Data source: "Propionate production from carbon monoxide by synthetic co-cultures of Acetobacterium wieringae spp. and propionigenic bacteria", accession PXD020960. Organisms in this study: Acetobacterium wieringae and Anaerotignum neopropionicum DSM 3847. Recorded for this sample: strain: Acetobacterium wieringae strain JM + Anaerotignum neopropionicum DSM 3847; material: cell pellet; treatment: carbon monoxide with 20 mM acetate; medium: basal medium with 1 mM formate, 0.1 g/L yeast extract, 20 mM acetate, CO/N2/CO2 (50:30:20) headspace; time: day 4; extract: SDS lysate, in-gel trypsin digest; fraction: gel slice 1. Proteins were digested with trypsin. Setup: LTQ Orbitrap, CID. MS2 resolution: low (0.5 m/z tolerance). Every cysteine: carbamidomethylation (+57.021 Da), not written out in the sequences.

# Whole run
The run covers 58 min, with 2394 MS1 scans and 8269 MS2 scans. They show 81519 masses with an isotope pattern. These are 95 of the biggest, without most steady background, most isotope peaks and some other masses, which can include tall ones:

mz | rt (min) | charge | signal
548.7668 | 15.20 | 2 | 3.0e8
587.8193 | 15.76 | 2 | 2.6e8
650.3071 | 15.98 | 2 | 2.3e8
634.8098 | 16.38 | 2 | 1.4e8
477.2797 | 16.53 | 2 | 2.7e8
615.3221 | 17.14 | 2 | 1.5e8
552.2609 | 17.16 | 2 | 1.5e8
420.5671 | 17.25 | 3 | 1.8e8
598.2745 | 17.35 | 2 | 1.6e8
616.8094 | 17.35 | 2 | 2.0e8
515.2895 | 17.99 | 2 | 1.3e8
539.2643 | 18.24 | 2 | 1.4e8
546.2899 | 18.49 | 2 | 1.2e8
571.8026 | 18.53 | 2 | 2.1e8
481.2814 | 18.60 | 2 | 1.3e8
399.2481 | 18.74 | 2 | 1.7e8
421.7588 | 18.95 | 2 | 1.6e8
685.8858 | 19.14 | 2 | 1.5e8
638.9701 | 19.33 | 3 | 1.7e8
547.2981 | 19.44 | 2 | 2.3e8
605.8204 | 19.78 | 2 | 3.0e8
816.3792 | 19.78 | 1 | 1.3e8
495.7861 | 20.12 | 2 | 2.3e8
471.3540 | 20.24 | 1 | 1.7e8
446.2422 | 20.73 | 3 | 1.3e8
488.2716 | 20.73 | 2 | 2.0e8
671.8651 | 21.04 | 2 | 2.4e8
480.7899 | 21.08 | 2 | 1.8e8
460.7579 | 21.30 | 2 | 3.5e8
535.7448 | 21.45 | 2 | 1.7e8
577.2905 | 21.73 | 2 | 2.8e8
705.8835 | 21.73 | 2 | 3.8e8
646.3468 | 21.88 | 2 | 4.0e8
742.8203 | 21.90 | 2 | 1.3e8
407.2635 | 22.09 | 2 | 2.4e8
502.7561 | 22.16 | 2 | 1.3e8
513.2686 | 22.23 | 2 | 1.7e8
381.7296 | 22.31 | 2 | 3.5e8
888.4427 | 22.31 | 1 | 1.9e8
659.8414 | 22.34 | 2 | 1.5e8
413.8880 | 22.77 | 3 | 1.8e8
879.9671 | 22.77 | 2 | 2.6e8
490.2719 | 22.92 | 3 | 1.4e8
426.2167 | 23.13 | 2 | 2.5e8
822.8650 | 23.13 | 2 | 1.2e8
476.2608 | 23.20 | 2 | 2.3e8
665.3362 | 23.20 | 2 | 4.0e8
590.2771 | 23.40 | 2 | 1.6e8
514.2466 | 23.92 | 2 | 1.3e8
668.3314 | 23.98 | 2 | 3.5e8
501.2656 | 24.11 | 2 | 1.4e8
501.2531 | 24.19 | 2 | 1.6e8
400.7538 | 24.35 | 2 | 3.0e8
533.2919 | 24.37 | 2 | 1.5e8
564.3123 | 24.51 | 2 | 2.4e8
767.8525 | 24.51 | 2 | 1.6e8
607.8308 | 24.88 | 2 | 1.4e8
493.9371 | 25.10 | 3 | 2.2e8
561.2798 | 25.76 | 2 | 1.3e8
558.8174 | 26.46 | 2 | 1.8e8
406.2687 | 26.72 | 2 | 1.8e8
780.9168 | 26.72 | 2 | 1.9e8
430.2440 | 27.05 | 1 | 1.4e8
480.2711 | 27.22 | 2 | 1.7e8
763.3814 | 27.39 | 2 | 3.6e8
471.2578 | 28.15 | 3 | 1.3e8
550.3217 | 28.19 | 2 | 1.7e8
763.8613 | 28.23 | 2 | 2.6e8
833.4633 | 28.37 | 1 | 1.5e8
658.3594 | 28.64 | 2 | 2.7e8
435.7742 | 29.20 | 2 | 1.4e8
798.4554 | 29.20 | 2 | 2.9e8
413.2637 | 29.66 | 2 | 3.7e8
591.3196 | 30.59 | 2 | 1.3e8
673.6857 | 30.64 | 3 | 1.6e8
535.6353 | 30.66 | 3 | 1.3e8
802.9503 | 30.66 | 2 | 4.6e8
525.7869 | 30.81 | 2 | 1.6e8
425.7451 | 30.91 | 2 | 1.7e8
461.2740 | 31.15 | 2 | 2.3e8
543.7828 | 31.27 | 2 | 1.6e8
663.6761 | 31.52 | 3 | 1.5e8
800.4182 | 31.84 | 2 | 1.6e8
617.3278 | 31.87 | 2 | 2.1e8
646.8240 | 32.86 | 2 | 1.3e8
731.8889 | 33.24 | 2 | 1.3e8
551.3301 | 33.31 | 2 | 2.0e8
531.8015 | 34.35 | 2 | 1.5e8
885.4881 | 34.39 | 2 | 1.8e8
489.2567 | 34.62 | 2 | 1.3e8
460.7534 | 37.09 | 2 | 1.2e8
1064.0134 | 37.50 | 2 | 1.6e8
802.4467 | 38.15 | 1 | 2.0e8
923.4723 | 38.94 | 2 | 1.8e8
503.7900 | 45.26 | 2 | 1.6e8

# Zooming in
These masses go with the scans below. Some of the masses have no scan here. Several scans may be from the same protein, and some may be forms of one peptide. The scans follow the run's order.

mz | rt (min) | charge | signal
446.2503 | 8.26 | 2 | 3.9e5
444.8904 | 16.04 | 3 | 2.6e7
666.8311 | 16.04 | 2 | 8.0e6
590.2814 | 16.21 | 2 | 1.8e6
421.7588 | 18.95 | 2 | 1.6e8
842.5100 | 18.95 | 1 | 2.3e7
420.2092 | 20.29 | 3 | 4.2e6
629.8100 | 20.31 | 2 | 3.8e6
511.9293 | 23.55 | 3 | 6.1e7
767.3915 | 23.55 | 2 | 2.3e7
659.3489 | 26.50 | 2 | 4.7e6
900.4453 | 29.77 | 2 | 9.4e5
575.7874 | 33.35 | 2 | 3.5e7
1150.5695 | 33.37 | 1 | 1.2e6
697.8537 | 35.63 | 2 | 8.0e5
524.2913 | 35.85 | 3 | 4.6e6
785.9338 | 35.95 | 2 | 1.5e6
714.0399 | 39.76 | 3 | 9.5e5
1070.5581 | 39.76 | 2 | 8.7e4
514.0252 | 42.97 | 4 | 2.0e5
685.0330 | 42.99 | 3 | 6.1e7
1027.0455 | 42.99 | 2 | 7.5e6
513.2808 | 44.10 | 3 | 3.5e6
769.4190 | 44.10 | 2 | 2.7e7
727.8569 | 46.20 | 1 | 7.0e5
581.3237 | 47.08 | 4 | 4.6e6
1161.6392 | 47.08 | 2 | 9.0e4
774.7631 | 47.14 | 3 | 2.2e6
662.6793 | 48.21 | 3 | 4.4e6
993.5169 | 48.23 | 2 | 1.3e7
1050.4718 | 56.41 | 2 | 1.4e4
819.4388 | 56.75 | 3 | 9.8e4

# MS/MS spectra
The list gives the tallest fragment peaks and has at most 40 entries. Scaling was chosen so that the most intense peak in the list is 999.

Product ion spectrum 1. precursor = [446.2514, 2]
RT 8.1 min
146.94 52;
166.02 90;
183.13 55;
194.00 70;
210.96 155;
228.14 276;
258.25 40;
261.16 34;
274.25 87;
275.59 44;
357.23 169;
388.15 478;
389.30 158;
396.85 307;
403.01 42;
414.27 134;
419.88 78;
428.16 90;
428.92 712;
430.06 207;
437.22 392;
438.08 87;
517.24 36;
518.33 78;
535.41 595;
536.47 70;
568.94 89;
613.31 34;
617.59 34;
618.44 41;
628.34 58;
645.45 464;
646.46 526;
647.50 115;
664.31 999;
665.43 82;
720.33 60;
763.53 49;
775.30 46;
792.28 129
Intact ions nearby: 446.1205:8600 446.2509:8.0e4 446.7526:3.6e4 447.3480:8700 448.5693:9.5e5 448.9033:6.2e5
Likeliest peptide: VQEPYKK, probability 99%
Fragment ions:
y1 +K 146.94
y4 +PYK 535.41
y5 +E 664.31
y6 +Q 792.28
y6 2+ 396.85
b2 +VQ 228.14
b3 +E 357.23
y2-NH3 258.25
y4-H2O 517.24
y4-NH3 518.33
y6-NH3 775.30
b2-NH3 210.96
p-H2O 2+ 437.22
y4 isotope 536.47
y5 isotope 665.43

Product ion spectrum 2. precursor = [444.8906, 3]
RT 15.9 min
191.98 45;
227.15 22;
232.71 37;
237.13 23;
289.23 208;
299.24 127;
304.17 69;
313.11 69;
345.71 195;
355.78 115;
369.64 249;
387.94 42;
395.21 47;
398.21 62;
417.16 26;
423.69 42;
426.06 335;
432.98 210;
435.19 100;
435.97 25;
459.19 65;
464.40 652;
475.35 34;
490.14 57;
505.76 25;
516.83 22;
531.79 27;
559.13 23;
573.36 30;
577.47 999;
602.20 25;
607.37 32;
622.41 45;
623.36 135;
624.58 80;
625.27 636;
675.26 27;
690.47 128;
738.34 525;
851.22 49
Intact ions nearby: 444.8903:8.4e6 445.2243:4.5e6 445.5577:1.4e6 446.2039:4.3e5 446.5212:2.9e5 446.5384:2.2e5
Likeliest peptide: EGNDKVILCER, probability 99%
Fragment ions:
y2 +ER 304.17
y3 +C 464.40
y3 2+ 232.71
y4 +L 577.47
y4 2+ 289.23
y5 +I 690.47
y5 2+ 345.71
y8 2+ +DKV 516.83
b8 2+ 435.19
b4-H2O 398.21

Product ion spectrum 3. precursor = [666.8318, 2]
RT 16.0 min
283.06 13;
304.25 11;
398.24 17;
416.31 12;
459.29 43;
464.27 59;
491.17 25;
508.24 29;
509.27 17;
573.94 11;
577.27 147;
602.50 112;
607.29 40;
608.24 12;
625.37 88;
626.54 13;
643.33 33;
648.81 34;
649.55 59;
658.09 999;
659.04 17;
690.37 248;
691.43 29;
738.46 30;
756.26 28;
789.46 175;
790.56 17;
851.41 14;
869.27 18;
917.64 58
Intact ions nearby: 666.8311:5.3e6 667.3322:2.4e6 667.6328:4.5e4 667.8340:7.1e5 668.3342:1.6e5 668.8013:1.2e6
The same neutral mass as scan 2, in a different charge state and at about the same time. Recurring here: that scan's y3, y4 and y5.
Likeliest peptide: EGNDKVILCER, probability 99%
Fragment ions:
y3 +CER 464.27
y4 +L 577.27
y5 +I 690.37
y6 +V 789.46
y7 +K 917.64
y7 2+ 459.29
y10 2+ +GND 602.50
b6 643.33
b7 +I 756.26
b6-H2O 625.37
b7-H2O 738.46
p-H2O 2+ 658.09
b6-H2O isotope 626.54
y5 isotope 691.43
y6 isotope 790.56

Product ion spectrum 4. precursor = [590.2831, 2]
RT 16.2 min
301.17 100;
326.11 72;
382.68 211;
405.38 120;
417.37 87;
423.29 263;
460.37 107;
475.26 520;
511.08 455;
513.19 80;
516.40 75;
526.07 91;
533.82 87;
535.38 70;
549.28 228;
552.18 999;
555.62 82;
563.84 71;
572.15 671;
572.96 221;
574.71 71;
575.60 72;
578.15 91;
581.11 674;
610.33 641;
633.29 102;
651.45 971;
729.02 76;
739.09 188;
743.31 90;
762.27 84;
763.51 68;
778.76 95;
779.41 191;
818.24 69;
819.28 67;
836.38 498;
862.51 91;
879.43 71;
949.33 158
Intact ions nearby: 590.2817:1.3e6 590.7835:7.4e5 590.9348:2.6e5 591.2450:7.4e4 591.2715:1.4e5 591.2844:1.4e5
Likeliest peptide: ETLGQVEEM[Oxidation]K, probability 99%
Fragment ions:
y3 +EM[Oxidation]K 423.29
y4 +E 552.18
y5 +V 651.45
y6 +Q 779.41
y7 +G 836.38
y8 +L 949.33
y8 2+ 475.26
y9 2+ +T 526.07
y4-NH3 535.38
y5-H2O 633.29
y6-NH3 762.27
y7-H2O 818.24
b6-H2O 610.33
p-H2O 2+ 581.11

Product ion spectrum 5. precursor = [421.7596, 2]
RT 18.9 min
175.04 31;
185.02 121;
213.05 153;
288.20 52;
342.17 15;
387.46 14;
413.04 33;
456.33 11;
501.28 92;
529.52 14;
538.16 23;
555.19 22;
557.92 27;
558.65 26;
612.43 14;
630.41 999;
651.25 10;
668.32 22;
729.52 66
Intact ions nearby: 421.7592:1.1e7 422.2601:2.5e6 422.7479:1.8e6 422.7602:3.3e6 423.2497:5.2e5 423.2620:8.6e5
Likeliest peptide: IVENVLR, probability 99%
Fragment ions:
y1 +R 175.04
y2 +L 288.20
y4 +NV 501.28
y5 +E 630.41
y6 +V 729.52
b2 +IV 213.05
b3 +E 342.17
b5 +NV 555.19
b6 +L 668.32
b5-NH3 538.16
a2 185.02

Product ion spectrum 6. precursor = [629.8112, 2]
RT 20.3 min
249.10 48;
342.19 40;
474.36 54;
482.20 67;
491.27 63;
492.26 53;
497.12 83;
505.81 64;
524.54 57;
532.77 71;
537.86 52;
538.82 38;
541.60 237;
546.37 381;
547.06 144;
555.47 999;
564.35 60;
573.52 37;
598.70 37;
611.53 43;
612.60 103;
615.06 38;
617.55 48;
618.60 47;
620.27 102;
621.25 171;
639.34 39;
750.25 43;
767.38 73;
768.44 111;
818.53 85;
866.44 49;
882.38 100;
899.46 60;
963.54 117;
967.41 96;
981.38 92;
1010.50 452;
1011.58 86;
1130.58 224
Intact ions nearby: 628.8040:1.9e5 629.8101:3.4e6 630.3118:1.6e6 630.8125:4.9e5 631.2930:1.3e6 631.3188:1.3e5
Likeliest peptide: KYAEFENKVM, probability 99%
Fragment ions:
y2 +VM 249.10
y4 +NK 491.27
y5 +E 620.27
y6 +F 767.38
y8 +AE 967.41
y9 +Y 1130.58
b4 492.26
b5 +F 639.34
b6 +E 768.44
b7 +N 882.38
b8 +K 1010.50
b8 2+ 505.81
b9 2+ +V 555.47
b9-H2O 2+ 546.37
b8 isotope 1011.58

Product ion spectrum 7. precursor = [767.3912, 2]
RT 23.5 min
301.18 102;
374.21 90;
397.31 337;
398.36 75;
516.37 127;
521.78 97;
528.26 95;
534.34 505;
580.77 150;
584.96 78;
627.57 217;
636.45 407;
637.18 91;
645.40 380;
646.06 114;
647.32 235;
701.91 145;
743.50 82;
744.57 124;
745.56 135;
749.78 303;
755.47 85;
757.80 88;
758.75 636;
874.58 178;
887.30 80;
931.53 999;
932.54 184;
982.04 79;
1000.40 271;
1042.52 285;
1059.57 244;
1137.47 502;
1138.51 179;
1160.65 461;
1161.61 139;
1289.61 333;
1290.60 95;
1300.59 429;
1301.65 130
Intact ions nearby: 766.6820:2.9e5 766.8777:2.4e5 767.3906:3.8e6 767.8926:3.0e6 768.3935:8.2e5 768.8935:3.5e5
Likeliest peptide: MIETQGLNIHYSK, probability 99%
Fragment ions:
y3 +YSK 397.31
y4 +H 534.34
y5 +I 647.32
y7 +LN 874.58
y8 +G 931.53
y9 +Q 1059.57
y10 +T 1160.65
y10 2+ 580.77
y11 +E 1289.61
y11 2+ 645.40
y12 2+ +I 701.91
b3 +MIE 374.21
b8 887.30
b9 +I 1000.40
b10 +H 1137.47
b11 +Y 1300.59
y4-H2O 516.37
y9-NH3 1042.52
y11-H2O 2+ 636.45
b7-H2O 755.47
p-H2O 2+ 758.75
y3 isotope 398.36
y8 isotope 932.54
b10 isotope 1138.51
y10 isotope 1161.61
y11 isotope 1290.60
b11 isotope 1301.65

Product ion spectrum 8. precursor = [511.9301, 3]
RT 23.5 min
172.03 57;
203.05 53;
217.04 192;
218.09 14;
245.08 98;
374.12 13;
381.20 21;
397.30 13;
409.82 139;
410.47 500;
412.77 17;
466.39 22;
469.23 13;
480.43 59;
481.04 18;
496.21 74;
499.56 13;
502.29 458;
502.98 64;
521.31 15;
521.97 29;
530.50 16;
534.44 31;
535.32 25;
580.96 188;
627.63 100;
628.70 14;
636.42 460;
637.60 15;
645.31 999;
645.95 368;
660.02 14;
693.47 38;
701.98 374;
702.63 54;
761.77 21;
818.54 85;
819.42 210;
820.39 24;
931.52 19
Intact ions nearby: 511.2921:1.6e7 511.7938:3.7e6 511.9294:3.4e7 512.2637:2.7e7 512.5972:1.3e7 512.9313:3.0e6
Same neutral mass as scan 7, in a different charge state and at about the same time. The peaks in common include that scan's y4, y8, y10 2+, y11 2+ and y12 2+.
Likeliest peptide: MIETQGLNIHYSK, probability 99%
Fragment ions:
y4 534.44
y6 2+ +NI 381.20
y8 +GL 931.52
y8 2+ 466.39
y10 2+ +TQ 580.96
y11 2+ +E 645.31
y12 2+ +I 701.98
b2 +MI 245.08
y11-H2O 2+ 636.42
a2 or y2-NH3 217.04

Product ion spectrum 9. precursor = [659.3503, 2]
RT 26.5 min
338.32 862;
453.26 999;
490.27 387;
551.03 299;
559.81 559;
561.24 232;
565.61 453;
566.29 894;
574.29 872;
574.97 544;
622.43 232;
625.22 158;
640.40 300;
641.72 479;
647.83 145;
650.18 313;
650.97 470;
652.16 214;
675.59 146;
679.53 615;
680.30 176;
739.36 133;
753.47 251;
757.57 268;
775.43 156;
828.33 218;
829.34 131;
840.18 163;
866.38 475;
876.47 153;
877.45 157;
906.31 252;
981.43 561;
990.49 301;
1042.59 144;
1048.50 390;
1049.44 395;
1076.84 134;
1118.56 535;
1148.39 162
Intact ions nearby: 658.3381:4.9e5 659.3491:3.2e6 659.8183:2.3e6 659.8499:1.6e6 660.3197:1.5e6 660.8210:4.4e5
Likeliest peptide: GIVGDTTLADVEK, probability 99%
Fragment ions:
y4 490.27
y5 +A 561.24
y7 +TL 775.43
y8 +T 876.47
y10 +GD 1048.50
y11 2+ +V 574.29
b8 757.57
b9 +A 828.33
b11 +DV 1042.59
b8-H2O 739.36
p-H2O 2+ 650.18
b9 isotope 829.34

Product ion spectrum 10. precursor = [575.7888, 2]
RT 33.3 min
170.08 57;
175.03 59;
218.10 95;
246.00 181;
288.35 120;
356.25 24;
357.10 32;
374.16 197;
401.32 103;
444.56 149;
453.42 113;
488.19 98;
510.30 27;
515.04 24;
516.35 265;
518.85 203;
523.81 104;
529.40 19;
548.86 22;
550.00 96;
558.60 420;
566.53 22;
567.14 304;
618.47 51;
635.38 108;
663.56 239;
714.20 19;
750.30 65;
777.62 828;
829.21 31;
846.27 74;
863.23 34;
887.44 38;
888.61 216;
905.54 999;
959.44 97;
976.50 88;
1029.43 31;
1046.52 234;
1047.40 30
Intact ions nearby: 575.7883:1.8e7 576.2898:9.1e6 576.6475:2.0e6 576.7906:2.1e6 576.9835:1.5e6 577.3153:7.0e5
Likeliest peptide: NMQNFDLLR, probability 99%
Fragment ions:
y1 +R 175.03
y2 +L 288.35
y3 +L 401.32
y4 +D 516.35
y5 +F 663.56
y6 +N 777.62
y7 +Q 905.54
y7 2+ 453.42
y8 2+ +M 518.85
b2 +NM 246.00
b3 +Q 374.16
b4 +N 488.19
b5 +F 635.38
b6 +D 750.30
b8 +LL 976.50
y7-H2O 887.44
b3-H2O 356.25
b3-NH3 357.10
b7-NH3 846.27
b8-NH3 959.44
a2 218.10
p-H2O 2+ 567.14

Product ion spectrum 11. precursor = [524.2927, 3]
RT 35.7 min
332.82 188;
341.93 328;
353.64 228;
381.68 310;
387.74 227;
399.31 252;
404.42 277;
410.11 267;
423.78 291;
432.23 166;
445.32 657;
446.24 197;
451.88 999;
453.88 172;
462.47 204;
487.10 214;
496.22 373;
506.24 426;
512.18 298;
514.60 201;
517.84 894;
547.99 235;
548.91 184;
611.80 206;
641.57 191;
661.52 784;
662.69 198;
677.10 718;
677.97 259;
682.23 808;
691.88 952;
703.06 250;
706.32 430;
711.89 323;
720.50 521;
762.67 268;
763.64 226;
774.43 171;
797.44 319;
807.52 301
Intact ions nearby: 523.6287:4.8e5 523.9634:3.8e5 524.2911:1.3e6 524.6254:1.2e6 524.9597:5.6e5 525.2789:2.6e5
Likeliest peptide: SHLPIIIDPSHATGL, probability 99%
Fragment ions:
y7 682.23
y7 2+ 341.93
y8 +D 797.44
y8 2+ 399.31
y10 2+ +II 512.18
b6 661.52
b7 +I 774.43
b7 2+ 387.74
b8 2+ +D 445.32
b11 3+ +PSH 404.42
b12 2+ +A 641.57
b13 2+ +T 691.88
b14 2+ +G 720.50
y7-H2O 2+ 332.82
b6 isotope 662.69

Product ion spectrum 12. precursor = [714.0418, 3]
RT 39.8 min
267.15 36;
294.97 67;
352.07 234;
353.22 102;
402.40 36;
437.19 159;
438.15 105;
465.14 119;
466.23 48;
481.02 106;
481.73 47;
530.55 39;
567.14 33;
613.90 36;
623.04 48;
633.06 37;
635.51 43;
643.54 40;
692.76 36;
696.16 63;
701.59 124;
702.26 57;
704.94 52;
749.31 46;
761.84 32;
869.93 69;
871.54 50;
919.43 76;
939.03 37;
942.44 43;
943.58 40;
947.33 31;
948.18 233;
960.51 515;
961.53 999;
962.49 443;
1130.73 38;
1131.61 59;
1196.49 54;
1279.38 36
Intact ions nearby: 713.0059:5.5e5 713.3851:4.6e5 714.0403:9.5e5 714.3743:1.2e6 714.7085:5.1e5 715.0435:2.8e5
Likeliest peptide: SLEHLQAFEDVDIIQVGAR, probability 90%
Fragment ions:
y4 402.40
y6 +IQ 643.54
y8 +DI 871.54
b11 2+ 635.51
b12 2+ +D 692.76
b13 2+ +I 749.31
b15 2+ +IQ 869.93
b16 2+ +V 919.43
b17 2+ +G 948.18
y17-H2O 2+ 961.53
b17-H2O 2+ 939.03

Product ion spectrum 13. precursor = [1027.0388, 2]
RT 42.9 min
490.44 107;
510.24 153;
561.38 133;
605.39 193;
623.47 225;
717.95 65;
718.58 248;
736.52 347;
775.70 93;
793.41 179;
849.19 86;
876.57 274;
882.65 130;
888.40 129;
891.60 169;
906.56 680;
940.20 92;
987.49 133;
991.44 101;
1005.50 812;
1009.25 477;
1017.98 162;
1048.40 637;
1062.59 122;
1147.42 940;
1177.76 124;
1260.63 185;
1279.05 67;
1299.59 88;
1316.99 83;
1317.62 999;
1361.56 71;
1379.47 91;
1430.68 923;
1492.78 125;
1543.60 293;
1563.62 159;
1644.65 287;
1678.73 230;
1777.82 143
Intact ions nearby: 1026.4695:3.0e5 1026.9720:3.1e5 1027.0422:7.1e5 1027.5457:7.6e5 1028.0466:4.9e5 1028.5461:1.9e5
Relative to scan 9, the neutral mass is about 735.38 Da heavier. The peaks in common include scan 9's y4, y5, y8 and y10. Shifted by that mass: scan 9's b8 to 1492.78 (b15 here), b9 to 1563.62 (b16 here), b11 to 1777.82 (b18 here).
Likeliest peptide: GVDHTILGIVGDTTLADVEK, probability 90%
Fragment ions:
y4 490.44
y5 +A 561.38
y8 +TTL 876.57
y9 +D 991.44
y10 +G 1048.40
y11 +V 1147.42
y12 +I 1260.63
y13 +G 1317.62
y14 +L 1430.68
y15 +I 1543.60
y16 +T 1644.65
y17 2+ +H 891.60
b5 510.24
b6 +I 623.47
b7 +L 736.52
b8 +G 793.41
b9 +I 906.56
b10 +V 1005.50
b11 +G 1062.59
b12 +D 1177.76
b14 +TT 1379.47
b15 +L 1492.78
b16 +A 1563.62
b17 +D 1678.73
b18 +V 1777.82
y13-H2O 1299.59
y17-H2O 2+ 882.65
y18-H2O 2+ 940.20
b6-H2O 605.39
b9-H2O 888.40
b10-H2O 987.49
b14-H2O 1361.56
p-H2O 2+ 1017.98

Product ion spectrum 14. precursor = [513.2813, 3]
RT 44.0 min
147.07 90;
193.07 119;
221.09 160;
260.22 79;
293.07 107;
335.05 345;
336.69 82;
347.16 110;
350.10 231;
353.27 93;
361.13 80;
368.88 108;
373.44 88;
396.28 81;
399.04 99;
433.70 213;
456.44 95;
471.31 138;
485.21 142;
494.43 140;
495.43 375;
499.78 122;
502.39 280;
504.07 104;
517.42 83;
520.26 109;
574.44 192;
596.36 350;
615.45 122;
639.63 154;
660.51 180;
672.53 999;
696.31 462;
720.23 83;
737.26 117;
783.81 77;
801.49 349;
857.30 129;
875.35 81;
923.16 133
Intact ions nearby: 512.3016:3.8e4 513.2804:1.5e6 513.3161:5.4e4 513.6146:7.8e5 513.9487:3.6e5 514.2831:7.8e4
Likeliest peptide: AFQGLGYEGLELLK, probability 99%
Fragment ions:
y1 +K 147.07
y2 +L 260.22
y3 +L 373.44
y4 +E 502.39
y5 +L 615.45
y6 +G 672.53
y7 +E 801.49
y11 2+ 596.36
y12 2+ +Q 660.51
b3 +AFQ 347.16
b5 +GL 517.42
b7 +GY 737.26
b8 2+ +E 433.70
b13 2+ 696.31
b6 or b11-H2O 2+ 574.44

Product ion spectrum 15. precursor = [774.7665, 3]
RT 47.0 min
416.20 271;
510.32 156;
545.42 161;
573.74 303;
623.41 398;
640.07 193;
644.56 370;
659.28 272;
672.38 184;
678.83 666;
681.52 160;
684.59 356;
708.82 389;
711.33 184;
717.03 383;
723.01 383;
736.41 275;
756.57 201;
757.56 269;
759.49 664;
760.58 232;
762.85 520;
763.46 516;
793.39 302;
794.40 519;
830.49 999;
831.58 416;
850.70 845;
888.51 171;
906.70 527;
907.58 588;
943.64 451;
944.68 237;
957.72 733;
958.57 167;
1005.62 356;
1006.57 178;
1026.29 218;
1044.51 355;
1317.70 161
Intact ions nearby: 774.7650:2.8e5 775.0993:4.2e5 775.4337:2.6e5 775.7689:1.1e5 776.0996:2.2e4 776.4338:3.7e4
Relative to scan 13, the neutral mass is about 269.21 Da heavier. Recurring here: that scan's b5, b6, b7, b8 and b10. Moved by the same mass, divided by the ion's charge: scan 13's y4 to 759.49 (y6 here), y5 to 830.49 (y7 here), y10 to 1317.70 (y12 here), y17 2+ to 1026.29 (y19 2+ here).
Likeliest peptide: GVDHTILGIVGDTTLADVEKIR, probability 90%
Fragment ions:
y3 +KIR 416.20
y4 +E 545.42
y5 +V 644.56
y6 +D 759.49
y7 +A 830.49
y8 +L 943.64
y9 +T 1044.51
y12 +GDT 1317.70
y12 2+ 659.28
y13 2+ +V 708.82
y15 2+ +GI 794.40
y16 2+ +L 850.70
y18 2+ +TI 957.72
y19 2+ +H 1026.29
y19 3+ 684.59
y20 3+ +D 723.01
b5 510.32
b6 +I 623.41
b7 +L 736.41
b8 +G 793.39
b10 +IV 1005.62
b13 2+ +GDT 640.07
y14-H2O 2+ 756.57
b9-H2O 888.51
b14-H2O 2+ 681.52
y6 isotope 760.58
y7 isotope 831.58
y8 isotope 944.68
b10 isotope 1006.57

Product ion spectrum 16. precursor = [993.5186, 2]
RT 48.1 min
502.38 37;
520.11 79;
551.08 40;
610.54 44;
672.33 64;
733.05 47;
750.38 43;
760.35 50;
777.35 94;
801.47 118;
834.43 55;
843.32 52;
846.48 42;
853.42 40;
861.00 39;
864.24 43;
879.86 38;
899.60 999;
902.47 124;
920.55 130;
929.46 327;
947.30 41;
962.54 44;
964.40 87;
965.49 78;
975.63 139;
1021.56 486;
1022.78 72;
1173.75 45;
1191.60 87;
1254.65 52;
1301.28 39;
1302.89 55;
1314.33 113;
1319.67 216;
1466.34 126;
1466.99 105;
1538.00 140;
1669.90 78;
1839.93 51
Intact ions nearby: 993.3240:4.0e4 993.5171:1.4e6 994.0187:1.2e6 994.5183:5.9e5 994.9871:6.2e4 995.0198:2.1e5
Likeliest peptide: TSPYAFQGLGYEGLELLK, probability 99%
Fragment ions:
y6 672.33
y7 +E 801.47
y8 +Y 964.40
y9 +G 1021.56
y11 +GL 1191.60
y12 +Q 1319.67
y13 +F 1466.99
y14 +A 1538.00
y16 2+ +PY 899.60
b5 520.11
b12 1314.33
b17 1839.93
y11-H2O 1173.75
y14-H2O 2+ 760.35
b7-H2O 777.35
b8-H2O 834.43

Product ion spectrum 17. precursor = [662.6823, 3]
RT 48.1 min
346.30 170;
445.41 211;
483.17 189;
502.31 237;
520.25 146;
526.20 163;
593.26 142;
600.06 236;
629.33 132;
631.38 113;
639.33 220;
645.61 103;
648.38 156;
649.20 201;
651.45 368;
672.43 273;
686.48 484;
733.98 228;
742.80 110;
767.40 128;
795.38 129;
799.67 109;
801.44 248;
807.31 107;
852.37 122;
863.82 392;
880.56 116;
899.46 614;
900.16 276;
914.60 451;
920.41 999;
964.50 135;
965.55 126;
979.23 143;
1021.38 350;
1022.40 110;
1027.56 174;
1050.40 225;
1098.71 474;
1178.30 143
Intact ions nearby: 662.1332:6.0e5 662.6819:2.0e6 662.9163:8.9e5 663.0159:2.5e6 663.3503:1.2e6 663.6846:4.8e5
The same neutral mass as scan 16, in a different charge state and at about the same time. Recurring here: that scan's b5, y6, y7, y8, y9 and y16 2+.
Likeliest peptide: TSPYAFQGLGYEGLELLK, probability 99%
Fragment ions:
y4 502.31
y6 +GL 672.43
y7 +E 801.44
y8 +Y 964.50
y9 +G 1021.38
y16 2+ 899.46
b5 520.25
b7 +FQ 795.38
b8 +G 852.37
b11 2+ +LGY 593.26
b13 2+ +EG 686.48
b14 2+ +L 742.80
b15 2+ +E 807.31
b16 2+ +L 863.82
b17 2+ +L 920.41
y12-H2O 2+ 651.45
a6 639.33
a7 767.40
y13 2+ or b14-H2O 2+ 733.98

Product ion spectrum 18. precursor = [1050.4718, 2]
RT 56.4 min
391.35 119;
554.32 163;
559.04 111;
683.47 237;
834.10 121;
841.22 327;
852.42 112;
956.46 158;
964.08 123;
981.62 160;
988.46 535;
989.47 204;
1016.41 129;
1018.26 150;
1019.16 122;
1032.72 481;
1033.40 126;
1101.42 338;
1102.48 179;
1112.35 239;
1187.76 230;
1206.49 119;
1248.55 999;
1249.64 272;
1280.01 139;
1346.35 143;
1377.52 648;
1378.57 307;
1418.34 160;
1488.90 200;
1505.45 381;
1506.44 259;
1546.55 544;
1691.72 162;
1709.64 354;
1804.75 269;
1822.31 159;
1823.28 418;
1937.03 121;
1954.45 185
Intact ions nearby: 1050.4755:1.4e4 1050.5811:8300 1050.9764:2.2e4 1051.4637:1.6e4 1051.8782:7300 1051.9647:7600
Likeliest peptide: GMSSTMQEFLM[Oxidation]SAEYIMK, probability 90%
Fragment ions:
y3 +IMK 391.35
y4 +Y 554.32
y5 +E 683.47
y7 +SA 841.22
y8 +M[Oxidation] 988.46
y9 +L 1101.42
y10 +F 1248.55
y11 +E 1377.52
y12 +Q 1505.45
y16 2+ 956.46
b8 852.42
b10 +FL 1112.35
b12 +M[Oxidation]S 1346.35
b14 +AE 1546.55
b15 +Y 1709.64
b8-H2O 834.10
b15-H2O 1691.72
b16-H2O 1804.75
y8 isotope 989.47
y9 isotope 1102.48
y10 isotope 1249.64
y11 isotope 1378.57
y12 isotope 1506.44

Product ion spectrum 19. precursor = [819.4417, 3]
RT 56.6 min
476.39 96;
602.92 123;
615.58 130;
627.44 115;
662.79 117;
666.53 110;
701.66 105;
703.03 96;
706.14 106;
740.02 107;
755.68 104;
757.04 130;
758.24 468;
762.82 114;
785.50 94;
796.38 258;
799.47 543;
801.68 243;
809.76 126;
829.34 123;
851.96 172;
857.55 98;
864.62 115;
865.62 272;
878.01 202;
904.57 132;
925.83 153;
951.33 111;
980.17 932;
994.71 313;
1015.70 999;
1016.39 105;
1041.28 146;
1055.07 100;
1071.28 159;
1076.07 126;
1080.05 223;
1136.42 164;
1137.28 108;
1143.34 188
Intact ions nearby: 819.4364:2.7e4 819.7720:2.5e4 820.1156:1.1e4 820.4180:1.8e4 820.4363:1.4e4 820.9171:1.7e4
Likeliest peptide: LALEAGEDPKNNPLEYILESIK, probability 99%
Fragment ions:
y4 476.39
y7 +YIL 865.62
y8 +E 994.71
y10 2+ +PL 602.92
y17 2+ 980.17
y18 2+ +A 1015.70
y19 2+ +E 1080.05
y20 3+ +L 758.24
b8 799.47
b15 2+ 796.38
b7-H2O or b13-H2O 2+ 666.53
b16 2+ or y15-H2O 2+ 878.01

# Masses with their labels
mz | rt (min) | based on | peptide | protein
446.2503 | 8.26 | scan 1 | VQEPYKK | aroF
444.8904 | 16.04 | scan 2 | EGNDKVILCER | aroF
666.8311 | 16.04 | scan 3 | EGNDKVILCER | aroF
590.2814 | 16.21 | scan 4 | ETLGQVEEM[Oxidation]K | serS
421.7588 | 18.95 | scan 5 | IVENVLR | aroF
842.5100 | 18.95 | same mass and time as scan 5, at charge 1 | IVENVLR | aroF
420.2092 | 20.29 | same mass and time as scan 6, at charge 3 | KYAEFENKVM | aroF
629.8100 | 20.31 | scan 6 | KYAEFENKVM | aroF
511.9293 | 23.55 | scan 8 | MIETQGLNIHYSK | aroF
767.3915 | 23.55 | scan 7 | MIETQGLNIHYSK | aroF
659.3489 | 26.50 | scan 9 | GIVGDTTLADVEK | aroF
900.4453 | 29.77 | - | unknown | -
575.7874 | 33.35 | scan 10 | NMQNFDLLR | aroF
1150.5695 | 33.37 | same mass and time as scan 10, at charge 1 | NMQNFDLLR | aroF
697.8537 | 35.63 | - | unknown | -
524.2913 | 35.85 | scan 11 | SHLPIIIDPSHATGL | aroF
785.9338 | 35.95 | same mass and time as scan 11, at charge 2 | SHLPIIIDPSHATGL | aroF
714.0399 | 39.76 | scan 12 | SLEHLQAFEDVDIIQVGAR | aroF
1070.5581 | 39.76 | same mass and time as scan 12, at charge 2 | SLEHLQAFEDVDIIQVGAR | aroF
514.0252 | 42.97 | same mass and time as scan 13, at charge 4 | GVDHTILGIVGDTTLADVEK | aroF
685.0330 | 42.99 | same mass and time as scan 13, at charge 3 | GVDHTILGIVGDTTLADVEK | aroF
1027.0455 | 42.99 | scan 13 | GVDHTILGIVGDTTLADVEK | aroF
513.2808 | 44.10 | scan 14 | AFQGLGYEGLELLK | aroF
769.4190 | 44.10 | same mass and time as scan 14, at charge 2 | AFQGLGYEGLELLK | aroF
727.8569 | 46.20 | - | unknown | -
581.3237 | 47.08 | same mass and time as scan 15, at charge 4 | GVDHTILGIVGDTTLADVEKIR | aroF
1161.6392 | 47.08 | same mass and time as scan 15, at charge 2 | GVDHTILGIVGDTTLADVEKIR | aroF
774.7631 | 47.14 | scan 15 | GVDHTILGIVGDTTLADVEKIR | aroF
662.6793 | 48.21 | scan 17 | TSPYAFQGLGYEGLELLK | aroF
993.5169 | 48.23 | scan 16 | TSPYAFQGLGYEGLELLK | aroF
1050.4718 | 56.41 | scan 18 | GMSSTMQEFLM[Oxidation]SAEYIMK | aroF
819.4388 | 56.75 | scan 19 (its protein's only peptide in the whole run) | LALEAGEDPKNNPLEYILESIK | hydG (rests on one peptide)

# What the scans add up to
- Scans 1, 2, 3, 5, 6, 7, 8, 9, 10, 11, 12, 13, 14, 15, 16, 17 and 18: 14 peptides of 3-deoxy-7-phosphoheptulonate synthase (aroF, A0A1F2PIE3). These scans cover residues 20-54, 58-71, 134-151, 167-194, 208-236, 261-275 and 327-336 of its 336 residues.